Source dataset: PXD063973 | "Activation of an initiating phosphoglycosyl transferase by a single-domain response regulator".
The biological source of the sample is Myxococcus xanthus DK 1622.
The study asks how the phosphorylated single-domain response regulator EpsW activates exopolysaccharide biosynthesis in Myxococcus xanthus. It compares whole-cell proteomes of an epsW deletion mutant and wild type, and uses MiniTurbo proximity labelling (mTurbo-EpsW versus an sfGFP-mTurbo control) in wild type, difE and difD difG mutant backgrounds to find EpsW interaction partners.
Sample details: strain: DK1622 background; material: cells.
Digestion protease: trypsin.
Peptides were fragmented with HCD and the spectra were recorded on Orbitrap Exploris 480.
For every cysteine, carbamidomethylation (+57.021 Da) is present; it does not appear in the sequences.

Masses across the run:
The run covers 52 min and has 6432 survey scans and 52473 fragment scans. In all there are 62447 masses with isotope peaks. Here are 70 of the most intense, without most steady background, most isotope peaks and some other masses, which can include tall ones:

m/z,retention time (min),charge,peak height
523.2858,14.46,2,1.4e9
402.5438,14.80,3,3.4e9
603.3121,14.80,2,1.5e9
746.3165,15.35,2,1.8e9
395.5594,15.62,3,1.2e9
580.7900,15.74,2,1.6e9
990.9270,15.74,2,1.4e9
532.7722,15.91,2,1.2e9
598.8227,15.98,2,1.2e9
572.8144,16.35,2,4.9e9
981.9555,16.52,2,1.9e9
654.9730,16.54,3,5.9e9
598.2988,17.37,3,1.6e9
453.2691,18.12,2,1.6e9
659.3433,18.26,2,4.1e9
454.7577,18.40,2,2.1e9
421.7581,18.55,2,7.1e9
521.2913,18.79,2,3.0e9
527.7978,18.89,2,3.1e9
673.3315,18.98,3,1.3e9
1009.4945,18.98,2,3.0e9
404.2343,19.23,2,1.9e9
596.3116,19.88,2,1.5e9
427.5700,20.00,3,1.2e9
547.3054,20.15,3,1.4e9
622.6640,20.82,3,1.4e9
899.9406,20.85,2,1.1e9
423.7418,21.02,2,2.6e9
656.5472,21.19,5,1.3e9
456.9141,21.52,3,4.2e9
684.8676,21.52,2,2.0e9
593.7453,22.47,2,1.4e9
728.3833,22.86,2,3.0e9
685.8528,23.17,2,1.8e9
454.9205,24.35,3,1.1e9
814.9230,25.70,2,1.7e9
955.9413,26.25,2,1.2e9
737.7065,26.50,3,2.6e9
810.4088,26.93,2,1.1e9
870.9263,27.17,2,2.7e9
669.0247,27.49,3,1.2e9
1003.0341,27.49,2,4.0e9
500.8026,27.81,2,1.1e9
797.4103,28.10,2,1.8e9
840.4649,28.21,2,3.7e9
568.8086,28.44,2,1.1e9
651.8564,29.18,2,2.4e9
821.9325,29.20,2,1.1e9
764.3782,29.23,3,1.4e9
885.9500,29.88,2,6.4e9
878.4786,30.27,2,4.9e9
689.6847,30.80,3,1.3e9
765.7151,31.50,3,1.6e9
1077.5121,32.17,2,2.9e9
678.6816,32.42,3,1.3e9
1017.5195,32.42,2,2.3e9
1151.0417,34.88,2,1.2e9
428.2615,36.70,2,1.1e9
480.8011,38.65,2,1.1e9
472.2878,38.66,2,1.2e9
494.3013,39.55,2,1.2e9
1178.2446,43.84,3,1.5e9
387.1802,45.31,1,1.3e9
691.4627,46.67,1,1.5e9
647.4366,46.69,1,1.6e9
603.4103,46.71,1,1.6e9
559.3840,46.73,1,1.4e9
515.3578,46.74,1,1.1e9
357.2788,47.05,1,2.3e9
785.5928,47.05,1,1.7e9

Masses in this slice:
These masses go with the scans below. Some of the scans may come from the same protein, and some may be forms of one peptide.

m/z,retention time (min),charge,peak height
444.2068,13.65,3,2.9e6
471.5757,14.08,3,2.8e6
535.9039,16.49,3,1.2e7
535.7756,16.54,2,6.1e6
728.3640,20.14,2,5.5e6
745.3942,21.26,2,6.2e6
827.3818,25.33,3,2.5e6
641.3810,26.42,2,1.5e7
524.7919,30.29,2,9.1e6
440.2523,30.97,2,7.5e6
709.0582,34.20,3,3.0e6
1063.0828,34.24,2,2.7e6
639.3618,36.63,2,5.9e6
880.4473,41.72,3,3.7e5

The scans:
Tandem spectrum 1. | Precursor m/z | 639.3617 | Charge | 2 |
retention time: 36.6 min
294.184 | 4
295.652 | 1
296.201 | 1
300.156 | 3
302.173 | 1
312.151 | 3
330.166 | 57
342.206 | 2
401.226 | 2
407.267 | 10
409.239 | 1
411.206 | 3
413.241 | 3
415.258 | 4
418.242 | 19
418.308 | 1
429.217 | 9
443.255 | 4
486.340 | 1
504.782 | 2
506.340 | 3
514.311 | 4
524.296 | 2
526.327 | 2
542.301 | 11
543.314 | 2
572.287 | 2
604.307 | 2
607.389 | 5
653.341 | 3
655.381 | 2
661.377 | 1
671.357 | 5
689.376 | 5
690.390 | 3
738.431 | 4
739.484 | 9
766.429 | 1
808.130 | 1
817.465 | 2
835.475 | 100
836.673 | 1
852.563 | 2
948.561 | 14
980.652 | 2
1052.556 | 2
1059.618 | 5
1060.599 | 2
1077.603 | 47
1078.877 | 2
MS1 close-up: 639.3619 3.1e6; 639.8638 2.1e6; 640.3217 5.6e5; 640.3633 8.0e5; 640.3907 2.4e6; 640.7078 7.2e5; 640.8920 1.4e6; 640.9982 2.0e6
Fragment assignments: 835.475 (y7+); 330.166 (b3+); 1077.603 (y9+); 418.242 (y7++); 948.561 (y8+); 542.301 (internal PMTVL); 407.267 (y3+); 429.217 (internal PMTV); 607.389 (y5+); 689.376 (internal PMTVLF); 738.431 (y6+); 443.255 (b4+); 294.184 (y2+); 415.258 (a4+); 312.151 (b3-H2O+); 653.341 (b6-H2O+); 506.340 (y4+); 342.206 (internal VEI); 817.465 (y7-H2O+); 302.173 (a3+); 409.239 (y7-H2O++)
Rank 1: TVEIPMTVLFK
Posterior probability: 99%

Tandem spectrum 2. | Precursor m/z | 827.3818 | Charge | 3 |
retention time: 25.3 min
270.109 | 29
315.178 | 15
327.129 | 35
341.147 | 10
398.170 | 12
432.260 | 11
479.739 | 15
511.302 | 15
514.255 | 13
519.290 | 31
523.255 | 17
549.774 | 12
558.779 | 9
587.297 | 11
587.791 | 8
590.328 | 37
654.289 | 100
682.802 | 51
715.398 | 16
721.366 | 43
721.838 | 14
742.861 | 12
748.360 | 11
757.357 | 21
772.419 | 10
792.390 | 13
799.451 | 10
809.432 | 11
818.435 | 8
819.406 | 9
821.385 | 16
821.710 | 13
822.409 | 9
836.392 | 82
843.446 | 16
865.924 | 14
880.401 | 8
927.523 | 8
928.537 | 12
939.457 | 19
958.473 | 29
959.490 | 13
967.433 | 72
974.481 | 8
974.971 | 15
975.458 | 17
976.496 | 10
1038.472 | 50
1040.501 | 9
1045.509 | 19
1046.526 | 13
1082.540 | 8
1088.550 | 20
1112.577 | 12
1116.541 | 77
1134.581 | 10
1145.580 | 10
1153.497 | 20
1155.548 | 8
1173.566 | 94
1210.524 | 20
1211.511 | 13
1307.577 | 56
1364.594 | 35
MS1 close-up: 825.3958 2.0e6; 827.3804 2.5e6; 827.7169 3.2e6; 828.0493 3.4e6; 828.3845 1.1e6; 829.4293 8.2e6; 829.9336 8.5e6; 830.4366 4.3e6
Fragment assignments: 654.289 (y13++); 1173.566 (b13+); 836.392 (y8+); 1116.541 (b12+); 967.433 (y9+); 1307.577 (y13+); 682.802 (y14++); 1038.472 (y10+); 721.366 (y7+); 590.328 (y6+); 1364.594 (y14+); 327.129 (internal GPGD); 519.290 (y5+); 958.473 (b10+); 270.109 (internal PGD); 757.357 (b17++); 1153.497 (y11+); 1210.524 (y12+); 1088.550 (a12+); 1045.509 (b11+); 523.255 (b11++); 843.446 (b9+); 821.385 (parent-H2O+++); 715.398 (b7+); 479.739 (b10++); 315.178 (b3+); 511.302 (b5+); 721.838 (b16++); 821.710 (parent-NH3+++); 514.255 (b11-H2O++); 549.774 (b12-H2O++); 432.260 (y4+); 748.360 (b17-H2O++); 587.297 (b13++); 772.419 (b8+); 341.147 (internal PGDA); 558.779 (b12++); 1155.548 (b13-H2O+); 880.401 (b19++)
Rank 1: TGRPVGFGADSAGPGDAMDMASSVAR
Posterior probability: 99%

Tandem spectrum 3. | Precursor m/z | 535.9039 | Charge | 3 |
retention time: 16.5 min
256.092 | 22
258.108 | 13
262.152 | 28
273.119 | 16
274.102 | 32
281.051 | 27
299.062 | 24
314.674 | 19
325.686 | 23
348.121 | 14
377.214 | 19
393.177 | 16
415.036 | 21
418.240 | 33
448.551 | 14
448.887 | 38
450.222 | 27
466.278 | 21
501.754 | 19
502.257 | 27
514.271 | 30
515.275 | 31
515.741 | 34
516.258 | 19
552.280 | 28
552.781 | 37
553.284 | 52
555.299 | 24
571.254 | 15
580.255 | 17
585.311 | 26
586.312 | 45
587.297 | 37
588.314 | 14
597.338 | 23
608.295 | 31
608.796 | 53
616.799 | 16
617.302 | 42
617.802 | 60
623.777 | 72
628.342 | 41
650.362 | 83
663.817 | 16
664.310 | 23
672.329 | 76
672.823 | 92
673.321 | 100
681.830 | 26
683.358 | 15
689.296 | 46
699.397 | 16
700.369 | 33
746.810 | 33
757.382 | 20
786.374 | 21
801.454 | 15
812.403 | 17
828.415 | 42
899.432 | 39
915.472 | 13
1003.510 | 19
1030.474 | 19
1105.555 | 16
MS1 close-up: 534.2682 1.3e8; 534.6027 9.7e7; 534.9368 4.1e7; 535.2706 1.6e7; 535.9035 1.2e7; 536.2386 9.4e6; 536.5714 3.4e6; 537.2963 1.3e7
Fragment assignments: 623.777 (y11++); 689.296 (y12++); 899.432 (y8+); 515.741 (y9++); 746.810 (y13++); 418.240 (y4+); 262.152 (y2+); 450.222 (y8++); 555.299 (y5+); 1030.474 (y9+); 580.255 (y10++); 812.403 (y7+); 683.358 (y6+); 571.254 (y10-H2O++); 348.121 (internal MSE)
Rank 1: LDMSEMSEQHGVSR
Posterior probability: 99%

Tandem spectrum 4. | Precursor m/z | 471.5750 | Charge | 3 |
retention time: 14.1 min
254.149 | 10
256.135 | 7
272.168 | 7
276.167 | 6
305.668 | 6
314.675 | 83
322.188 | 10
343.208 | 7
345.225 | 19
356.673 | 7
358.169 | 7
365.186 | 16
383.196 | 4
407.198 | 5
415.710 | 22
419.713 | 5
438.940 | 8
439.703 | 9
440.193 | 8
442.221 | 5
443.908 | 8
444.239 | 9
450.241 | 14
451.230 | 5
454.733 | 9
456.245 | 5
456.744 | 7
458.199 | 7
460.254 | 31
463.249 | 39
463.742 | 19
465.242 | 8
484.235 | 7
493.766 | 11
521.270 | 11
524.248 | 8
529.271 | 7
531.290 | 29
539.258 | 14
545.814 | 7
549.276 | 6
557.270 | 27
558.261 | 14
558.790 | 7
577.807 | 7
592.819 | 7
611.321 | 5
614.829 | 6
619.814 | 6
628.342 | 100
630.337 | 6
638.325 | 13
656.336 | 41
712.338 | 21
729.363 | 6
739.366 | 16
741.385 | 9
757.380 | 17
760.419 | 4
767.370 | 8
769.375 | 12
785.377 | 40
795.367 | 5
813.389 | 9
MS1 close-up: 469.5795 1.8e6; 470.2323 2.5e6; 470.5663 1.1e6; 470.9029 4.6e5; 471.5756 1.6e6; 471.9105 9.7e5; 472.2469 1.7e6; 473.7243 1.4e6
Fragment assignments: 628.342 (y6+); 314.675 (y6++); 656.336 (b6+); 785.377 (b7+); 460.254 (y4+); 531.290 (y5+); 557.270 (b5+); 345.225 (y3+); 757.380 (y7+); 739.366 (y7-H2O+); 539.258 (b5-H2O+); 638.325 (b6-H2O+); 767.370 (b7-H2O+); 440.193 (b4-H2O+); 529.271 (a5+); 458.199 (b4+); 305.668 (y6-H2O++); 619.814 (b12++); 611.321 (y6-NH3+); 383.196 (internal PADV)
Rank 1: EGRDVVEPADVAR
Posterior probability: 99%

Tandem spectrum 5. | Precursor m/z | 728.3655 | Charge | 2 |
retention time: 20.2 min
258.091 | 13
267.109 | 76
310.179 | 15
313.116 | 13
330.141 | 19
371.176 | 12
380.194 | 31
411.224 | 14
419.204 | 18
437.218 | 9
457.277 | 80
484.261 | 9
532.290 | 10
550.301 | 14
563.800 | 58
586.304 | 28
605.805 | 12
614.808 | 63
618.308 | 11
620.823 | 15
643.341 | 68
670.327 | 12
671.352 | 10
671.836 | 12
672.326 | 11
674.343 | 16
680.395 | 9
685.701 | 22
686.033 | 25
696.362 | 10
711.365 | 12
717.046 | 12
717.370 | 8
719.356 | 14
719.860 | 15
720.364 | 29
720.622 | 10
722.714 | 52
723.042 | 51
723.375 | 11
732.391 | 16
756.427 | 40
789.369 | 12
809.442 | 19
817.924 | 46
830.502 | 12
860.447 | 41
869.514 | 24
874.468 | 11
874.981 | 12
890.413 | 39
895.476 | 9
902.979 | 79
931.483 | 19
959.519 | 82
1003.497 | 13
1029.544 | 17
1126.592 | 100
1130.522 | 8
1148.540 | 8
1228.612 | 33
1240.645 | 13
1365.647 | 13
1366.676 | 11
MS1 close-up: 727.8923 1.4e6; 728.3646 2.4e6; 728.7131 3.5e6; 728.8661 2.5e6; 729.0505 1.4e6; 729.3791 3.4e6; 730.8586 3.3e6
Fragment assignments: 1126.592 (y11+); 457.277 (y5+); 643.341 (y7+); 563.800 (y11++); 756.427 (y8+); 869.514 (y9+); 330.141 (b3+); 1029.544 (y10+); 620.823 (y12++); 719.860 (parent-NH3++); 719.356 (parent-H2O++); 313.116 (b3-NH3+); 1240.645 (y12+); 371.176 (internal PCL); 670.327 (internal PCLLGE); 484.261 (internal PCLL)
Rank 1: TNNPCLLGEPGVGK
Posterior probability: 99%
Probably mixed in: EHLGLPDRDDVKEGVITYK (3+), giving 267.109 (b2+); 310.179 (y2+); 380.194 (b3+); 411.224 (y3+); 437.218 (b4+); 550.301 (b5+); 680.395 (y6+); 809.442 (y7+); 1148.540 (b10+)

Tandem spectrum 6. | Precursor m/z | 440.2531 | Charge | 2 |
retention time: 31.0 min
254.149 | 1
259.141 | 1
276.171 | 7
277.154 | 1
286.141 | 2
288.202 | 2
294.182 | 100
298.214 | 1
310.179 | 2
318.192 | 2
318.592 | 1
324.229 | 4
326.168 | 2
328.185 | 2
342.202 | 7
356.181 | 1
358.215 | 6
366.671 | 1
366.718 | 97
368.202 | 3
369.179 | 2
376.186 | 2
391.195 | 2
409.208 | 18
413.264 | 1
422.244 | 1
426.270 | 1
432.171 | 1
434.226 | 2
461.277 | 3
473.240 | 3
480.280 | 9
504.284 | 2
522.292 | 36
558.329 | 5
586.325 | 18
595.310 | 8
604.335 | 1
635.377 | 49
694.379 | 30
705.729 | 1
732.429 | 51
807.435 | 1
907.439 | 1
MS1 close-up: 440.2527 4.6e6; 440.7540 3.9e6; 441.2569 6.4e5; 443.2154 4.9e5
Fragment assignments: 294.182 (y2+); 366.718 (y6++); 732.429 (y6+); 635.377 (y5+); 522.292 (y4+); 586.325 (b5+); 409.208 (y3+); 342.202 (internal IID); 276.171 (y2-H2O+); 358.215 (b3+); 558.329 (a5+); 324.229 (internal PII); 504.284 (y4-H2O+); 318.192 (y5++); 391.195 (y3-H2O+); 376.186 (internal IDF); 277.154 (y2-NH3+)
Rank 1: FPIIDFK
Posterior probability: 99%

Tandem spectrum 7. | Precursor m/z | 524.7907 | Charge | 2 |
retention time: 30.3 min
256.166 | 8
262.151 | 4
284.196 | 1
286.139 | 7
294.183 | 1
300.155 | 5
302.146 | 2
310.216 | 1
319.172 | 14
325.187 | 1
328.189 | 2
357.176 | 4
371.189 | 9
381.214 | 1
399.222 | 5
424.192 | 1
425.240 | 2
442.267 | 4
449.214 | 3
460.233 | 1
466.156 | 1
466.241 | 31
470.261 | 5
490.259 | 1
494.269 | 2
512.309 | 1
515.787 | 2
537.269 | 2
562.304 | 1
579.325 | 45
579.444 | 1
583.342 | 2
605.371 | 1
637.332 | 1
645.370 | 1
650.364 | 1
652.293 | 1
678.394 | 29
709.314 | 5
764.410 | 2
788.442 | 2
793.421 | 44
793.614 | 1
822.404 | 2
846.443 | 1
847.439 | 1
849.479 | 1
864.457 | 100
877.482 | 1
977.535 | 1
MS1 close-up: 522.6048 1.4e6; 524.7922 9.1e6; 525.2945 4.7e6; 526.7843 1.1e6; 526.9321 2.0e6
Fragment assignments: 864.457 (y8+); 579.325 (y5+); 793.421 (y7+); 466.241 (y4+); 678.394 (y6+); 319.172 (y3+); 371.189 (b4+); 256.166 (b3+); 286.139 (internal ADV); 470.261 (b5+); 399.222 (internal LADV); 300.155 (internal LAD); 442.267 (a5+); 262.151 (y2+); 449.214 (y4-NH3+); 515.787 (parent-H2O++); 302.146 (y3-NH3+); 583.342 (b6+); 328.189 (internal DVL); 977.535 (y9+); 847.439 (y8-NH3+); 846.443 (y8-H2O+); 562.304 (y5-NH3+)
Rank 1: ALADVLFGSR
Posterior probability: 99%

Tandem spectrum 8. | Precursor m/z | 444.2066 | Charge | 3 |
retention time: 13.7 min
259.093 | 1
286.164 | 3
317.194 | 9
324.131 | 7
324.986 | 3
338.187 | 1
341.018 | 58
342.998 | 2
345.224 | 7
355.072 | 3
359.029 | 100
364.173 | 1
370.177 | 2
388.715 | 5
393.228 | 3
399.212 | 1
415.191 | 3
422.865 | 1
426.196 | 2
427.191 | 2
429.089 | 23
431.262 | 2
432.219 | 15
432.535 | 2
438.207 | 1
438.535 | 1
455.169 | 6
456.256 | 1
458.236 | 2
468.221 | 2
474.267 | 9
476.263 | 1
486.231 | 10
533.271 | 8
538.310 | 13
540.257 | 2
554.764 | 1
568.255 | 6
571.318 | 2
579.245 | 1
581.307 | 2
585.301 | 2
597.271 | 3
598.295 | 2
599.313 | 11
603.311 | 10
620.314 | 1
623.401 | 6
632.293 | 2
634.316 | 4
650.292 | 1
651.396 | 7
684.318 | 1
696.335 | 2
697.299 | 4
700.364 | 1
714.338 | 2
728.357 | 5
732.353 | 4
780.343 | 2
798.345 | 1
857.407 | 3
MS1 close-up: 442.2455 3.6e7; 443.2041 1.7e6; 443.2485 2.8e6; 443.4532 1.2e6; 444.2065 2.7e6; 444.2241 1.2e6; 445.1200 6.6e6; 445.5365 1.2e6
Fragment assignments: 432.219 (y4+); 317.194 (y3+); 533.271 (y5+); 324.131 (b3+); 455.169 (b4+); 568.255 (b5+); 697.299 (b6+); 634.316 (y6+); 415.191 (y4-NH3+); 780.343 (b7-H2O+); 540.257 (a5+); 438.207 (parent-H2O+++); 798.345 (b7+); 438.535 (parent-NH3+++)
Rank 1: DAHMLETTDAAR
Posterior probability: 99%
Probably mixed in: EREALEEEVAR (3+), giving 345.224 (y3+); 474.267 (y4+); 486.231 (b4+); 599.313 (b5+); 603.311 (y5+); 728.357 (b6+); 732.353 (y6+)

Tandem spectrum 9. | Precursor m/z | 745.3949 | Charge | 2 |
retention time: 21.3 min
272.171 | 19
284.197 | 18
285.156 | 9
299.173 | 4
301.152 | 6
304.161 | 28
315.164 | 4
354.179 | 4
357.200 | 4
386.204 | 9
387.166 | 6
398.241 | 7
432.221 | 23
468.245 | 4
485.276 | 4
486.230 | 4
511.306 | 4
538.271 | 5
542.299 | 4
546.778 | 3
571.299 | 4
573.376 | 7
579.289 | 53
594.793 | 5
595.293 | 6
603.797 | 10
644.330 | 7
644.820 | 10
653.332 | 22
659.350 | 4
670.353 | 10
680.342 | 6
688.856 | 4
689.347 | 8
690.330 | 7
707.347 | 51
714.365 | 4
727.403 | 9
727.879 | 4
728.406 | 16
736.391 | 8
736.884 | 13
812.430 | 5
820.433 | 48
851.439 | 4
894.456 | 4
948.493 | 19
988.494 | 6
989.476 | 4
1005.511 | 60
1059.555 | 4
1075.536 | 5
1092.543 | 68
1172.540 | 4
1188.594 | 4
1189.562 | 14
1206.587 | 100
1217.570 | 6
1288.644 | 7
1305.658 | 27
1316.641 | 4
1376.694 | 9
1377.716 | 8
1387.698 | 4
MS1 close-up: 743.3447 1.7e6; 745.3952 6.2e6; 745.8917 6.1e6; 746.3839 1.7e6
Fragment assignments: 1206.587 (y10+); 1092.543 (y9+); 1005.511 (y8+); 579.289 (y4+); 707.347 (y5+); 820.433 (y6+); 304.161 (y2+); 1305.658 (y11+); 432.221 (y3+); 653.332 (y11++); 948.493 (y7+); 284.197 (b3+); 1189.562 (y10-NH3+); 736.884 (parent-NH3++); 603.797 (y10++); 670.353 (b7+); 644.820 (y11-NH3++); 285.156 (internal AVN); 1376.694 (y12+); 386.204 (internal SGQL); 736.391 (parent-H2O++); 644.330 (y11-H2O++); 398.241 (b4+); 387.166 (internal NSGQ); 301.152 (internal VNS); 595.293 (y10-H2O++ isotope); 680.342 (y12-NH3++); 988.494 (y8-NH3+); 594.793 (y10-H2O++); 542.299 (b6+); 468.245 (b5-NH3+); 485.276 (b5+); 688.856 (y12++); 299.173 (internal GQL); 546.778 (y9++)
Rank 1: IAVNSGQLQFQRE
Posterior probability: 99%

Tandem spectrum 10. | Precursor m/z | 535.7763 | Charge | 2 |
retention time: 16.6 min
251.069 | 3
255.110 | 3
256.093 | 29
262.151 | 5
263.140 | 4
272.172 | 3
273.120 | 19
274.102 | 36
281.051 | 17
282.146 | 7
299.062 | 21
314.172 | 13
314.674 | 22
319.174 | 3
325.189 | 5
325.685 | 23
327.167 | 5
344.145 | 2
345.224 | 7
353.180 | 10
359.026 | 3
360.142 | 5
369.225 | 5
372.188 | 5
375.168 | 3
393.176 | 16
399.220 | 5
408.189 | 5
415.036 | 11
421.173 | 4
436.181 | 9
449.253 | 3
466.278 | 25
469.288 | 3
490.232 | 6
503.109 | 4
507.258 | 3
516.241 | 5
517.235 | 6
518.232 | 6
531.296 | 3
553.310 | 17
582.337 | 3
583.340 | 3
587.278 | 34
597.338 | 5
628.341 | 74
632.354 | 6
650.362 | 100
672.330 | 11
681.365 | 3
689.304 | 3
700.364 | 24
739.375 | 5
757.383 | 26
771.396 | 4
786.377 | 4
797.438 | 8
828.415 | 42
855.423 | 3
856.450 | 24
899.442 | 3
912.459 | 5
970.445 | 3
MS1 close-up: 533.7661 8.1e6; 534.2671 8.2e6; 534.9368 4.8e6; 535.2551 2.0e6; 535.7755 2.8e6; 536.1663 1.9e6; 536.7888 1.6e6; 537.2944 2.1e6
Compared with scan 4, the neutral mass is about 342.17 Da lighter. The peaks in common include that scan's y3+, y6+, y6++ and y7+. Shifted by that mass: that scan's b6+ to 314.172 (b3+ here).
Fragment assignments: 628.341 (y6+); 757.383 (y7+); 856.450 (y8+); 314.674 (y6++); 314.172 (b3+); 345.224 (y3+); 739.375 (y7-H2O+)
Rank 1: DVVEPADVAR
Posterior probability: 99%
Probably mixed in: ASDFPSPPPR (2+), giving 272.172 (y2+); 274.102 (b3+); 369.225 (y3+); 421.173 (b4+); 466.278 (y4+); 553.310 (y5+); 650.362 (y6+); 912.459 (y8+)

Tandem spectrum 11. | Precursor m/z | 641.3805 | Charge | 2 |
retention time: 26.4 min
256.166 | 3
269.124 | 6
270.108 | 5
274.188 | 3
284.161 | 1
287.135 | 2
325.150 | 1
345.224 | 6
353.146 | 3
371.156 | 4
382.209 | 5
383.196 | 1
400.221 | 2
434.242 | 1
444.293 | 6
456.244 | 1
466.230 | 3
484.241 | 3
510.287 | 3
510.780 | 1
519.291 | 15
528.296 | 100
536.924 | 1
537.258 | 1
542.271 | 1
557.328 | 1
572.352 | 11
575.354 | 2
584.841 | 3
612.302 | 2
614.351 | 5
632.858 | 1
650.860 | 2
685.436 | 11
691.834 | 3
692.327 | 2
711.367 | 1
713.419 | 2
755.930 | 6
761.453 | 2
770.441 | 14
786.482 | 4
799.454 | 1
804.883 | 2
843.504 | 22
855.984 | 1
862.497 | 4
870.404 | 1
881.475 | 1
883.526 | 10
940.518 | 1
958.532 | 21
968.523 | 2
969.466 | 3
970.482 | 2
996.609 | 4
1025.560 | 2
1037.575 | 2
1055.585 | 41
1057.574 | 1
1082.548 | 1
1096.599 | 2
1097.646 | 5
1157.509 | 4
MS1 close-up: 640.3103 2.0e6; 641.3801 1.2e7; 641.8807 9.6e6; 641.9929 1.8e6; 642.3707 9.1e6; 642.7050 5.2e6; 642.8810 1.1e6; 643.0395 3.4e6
Fragment assignments: 528.296 (y10++); 1055.585 (y10+); 843.504 (y8+); 958.532 (y9+); 519.291 (y10-H2O++); 685.436 (y6+); 572.352 (y5+); 444.293 (y4+); 345.224 (y3+); 270.108 (internal PDG); 371.156 (internal PDGT); 786.482 (y7+); 584.841 (y11++); 274.188 (y2+); 484.241 (internal PDGTL); 612.302 (internal PDGTLQ); 1037.575 (y10-H2O+); 940.518 (y9-H2O+); 383.196 (internal LPDG)
Rank 1: LLPDGTLQVAVR
Posterior probability: 99%
Probably mixed in: NATLIGVGPEALK (2+), giving 287.135 (b3+); 400.221 (b4+); 557.328 (y5+); 614.351 (y6+); 713.419 (y7+); 770.441 (y8+); 883.526 (y9+); 996.609 (y10+)

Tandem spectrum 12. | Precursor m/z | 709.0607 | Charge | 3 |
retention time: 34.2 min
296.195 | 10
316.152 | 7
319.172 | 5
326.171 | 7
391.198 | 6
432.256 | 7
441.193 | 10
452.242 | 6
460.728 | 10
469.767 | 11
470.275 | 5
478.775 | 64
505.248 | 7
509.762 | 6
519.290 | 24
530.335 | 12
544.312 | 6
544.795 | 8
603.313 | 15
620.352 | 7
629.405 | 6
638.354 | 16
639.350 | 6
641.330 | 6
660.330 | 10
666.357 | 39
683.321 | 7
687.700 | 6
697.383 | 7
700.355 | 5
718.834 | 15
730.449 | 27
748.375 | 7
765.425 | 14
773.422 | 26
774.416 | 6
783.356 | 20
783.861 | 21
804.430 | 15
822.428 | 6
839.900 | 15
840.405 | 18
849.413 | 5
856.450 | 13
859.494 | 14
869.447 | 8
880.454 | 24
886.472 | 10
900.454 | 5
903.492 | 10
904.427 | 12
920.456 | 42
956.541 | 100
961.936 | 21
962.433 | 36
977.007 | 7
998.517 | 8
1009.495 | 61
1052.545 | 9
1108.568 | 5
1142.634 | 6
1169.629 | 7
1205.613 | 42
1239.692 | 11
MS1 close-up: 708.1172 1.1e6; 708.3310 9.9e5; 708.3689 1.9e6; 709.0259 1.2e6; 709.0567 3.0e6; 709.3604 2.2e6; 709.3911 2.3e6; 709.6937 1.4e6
Fragment assignments: 956.541 (y8+); 478.775 (y8++); 730.449 (y6+); 638.354 (internal PVVVNE); 859.494 (y7+); 530.335 (y4+); 469.767 (y8-H2O++); 1239.692 (y11+); 296.195 (internal PVV); 886.472 (b8+); 1052.545 (b10-H2O+); 869.447 (b8-NH3+); 326.171 (internal VPE); 1169.629 (b11+); 620.352 (y11++); 544.312 (b5+); 1142.634 (y10+); 629.405 (y5+)
Rank 1: FTPVVVNEPSVPETVEILR
Posterior probability: 90%

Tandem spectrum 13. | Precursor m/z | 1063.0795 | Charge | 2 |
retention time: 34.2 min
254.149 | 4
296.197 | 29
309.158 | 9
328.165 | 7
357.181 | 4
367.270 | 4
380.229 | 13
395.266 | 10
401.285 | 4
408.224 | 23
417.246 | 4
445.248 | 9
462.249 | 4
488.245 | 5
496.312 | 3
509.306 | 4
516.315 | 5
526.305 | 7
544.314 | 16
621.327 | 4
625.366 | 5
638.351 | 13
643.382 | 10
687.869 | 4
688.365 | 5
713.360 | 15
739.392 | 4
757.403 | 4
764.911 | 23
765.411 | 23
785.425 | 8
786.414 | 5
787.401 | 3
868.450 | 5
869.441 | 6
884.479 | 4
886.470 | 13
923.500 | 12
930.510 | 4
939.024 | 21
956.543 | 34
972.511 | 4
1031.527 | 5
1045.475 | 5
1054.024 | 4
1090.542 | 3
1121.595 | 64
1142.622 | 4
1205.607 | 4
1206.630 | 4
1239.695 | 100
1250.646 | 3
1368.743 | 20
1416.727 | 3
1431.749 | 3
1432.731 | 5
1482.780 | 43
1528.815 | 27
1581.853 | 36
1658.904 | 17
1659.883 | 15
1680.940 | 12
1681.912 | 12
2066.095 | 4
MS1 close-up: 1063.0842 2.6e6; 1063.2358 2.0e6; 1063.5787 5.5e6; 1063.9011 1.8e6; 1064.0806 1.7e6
The same neutral mass as scan 12, at another charge and at about the same time. Recurring here: that scan's b5+, b8+, y8+ and y11+.
Fragment assignments: 1239.695 (y11+); 1482.780 (y13+); 1581.853 (y14+); 956.543 (y8+); 296.197 (internal PVV); 939.024 (y17++); 1368.743 (y12+); 544.314 (b5+); 886.470 (b8+); 638.351 (internal PVVVNE); 395.266 (internal PVVV); 643.382 (b6+); 445.248 (b4+); 526.305 (b5-H2O+); 328.165 (b3-H2O+); 869.441 (b8-NH3+); 625.366 (b6-H2O+); 516.315 (a5+); 868.450 (b8-H2O+); 930.510 (y17-NH3++); 509.306 (internal PVVVN); 401.285 (y3+)
Rank 1: FTPVVVNEPSVPETVEILR
Posterior probability: 99%

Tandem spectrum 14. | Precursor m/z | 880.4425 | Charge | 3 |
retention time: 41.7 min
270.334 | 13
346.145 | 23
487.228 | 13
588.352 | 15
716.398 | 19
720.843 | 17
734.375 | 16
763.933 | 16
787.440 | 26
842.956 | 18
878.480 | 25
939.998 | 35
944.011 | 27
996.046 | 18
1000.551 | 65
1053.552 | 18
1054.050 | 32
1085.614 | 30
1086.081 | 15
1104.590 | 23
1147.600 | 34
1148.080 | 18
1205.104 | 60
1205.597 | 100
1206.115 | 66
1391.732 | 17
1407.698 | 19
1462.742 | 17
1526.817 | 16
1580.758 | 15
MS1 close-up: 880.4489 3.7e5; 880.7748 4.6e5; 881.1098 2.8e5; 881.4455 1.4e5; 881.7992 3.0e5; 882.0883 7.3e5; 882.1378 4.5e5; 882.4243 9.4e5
Fragment assignments: 1205.597 (y22++ isotope); 1205.104 (y22++); 1147.600 (y21++); 1054.050 (y19++ isotope); 787.440 (y7+); 346.145 (b3+); 716.398 (y6+); 1053.552 (y19++); 996.046 (y18++); 588.352 (y5+)
Rank 1: MVDSTDLAQVLHEANDIAQSVVQR
Posterior probability: 90%

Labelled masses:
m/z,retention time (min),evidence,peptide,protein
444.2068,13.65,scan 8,DAHMLETTDAAR,Lipid/polyisoprenoid-binding YceI-like domain-containing protein (Q1CVT4)
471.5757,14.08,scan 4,EGRDVVEPADVAR,ClpA/B family protein (Q1D4S0)
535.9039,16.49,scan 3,LDMSEMSEQHGVSR,ClpA/B family protein (Q1D4S0)
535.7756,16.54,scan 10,DVVEPADVAR,ClpA/B family protein (Q1D4S0)
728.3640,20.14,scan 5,TNNPCLLGEPGVGK,ClpA/B family protein (Q1D4S0)
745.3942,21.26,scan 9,IAVNSGQLQFQRE,ClpA/B family protein (Q1D4S0)
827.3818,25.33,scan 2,TGRPVGFGADSAGPGDAMDMASSVAR,ClpA/B family protein (Q1D4S0)
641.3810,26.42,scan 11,LLPDGTLQVAVR,Lipid/polyisoprenoid-binding YceI-like domain-containing protein (Q1CVT4)
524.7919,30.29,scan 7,ALADVLFGSR,ClpA/B family protein (Q1D4S0)
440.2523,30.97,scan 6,FPIIDFK,Lipid/polyisoprenoid-binding YceI-like domain-containing protein (Q1CVT4)
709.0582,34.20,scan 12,FTPVVVNEPSVPETVEILR,ClpA/B family protein (Q1D4S0)
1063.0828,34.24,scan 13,FTPVVVNEPSVPETVEILR,ClpA/B family protein (Q1D4S0)
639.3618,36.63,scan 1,TVEIPMTVLFK,Lipid/polyisoprenoid-binding YceI-like domain-containing protein (Q1CVT4)
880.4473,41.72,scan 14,MVDSTDLAQVLHEANDIAQSVVQR,ClpA/B family protein (Q1D4S0)

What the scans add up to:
- Scans 1, 6, 8 and 11: 4 peptides of Lipid/polyisoprenoid-binding YceI-like domain-containing protein (MXAN_7382, Q1CVT4). These scans cover residues 60-71, 85-103 and 135-145 of its 192 residues.
- Scans 2, 3, 4, 5, 7, 9, 10, 12, 13 and 14: 9 peptides of ClpA/B family protein (MXAN_4178, Q1D4S0). These scans cover residues 1-24, 295-308, 428-446, 499-511, 589-598, 604-617, 700-725 and 827-839 of its 839 residues.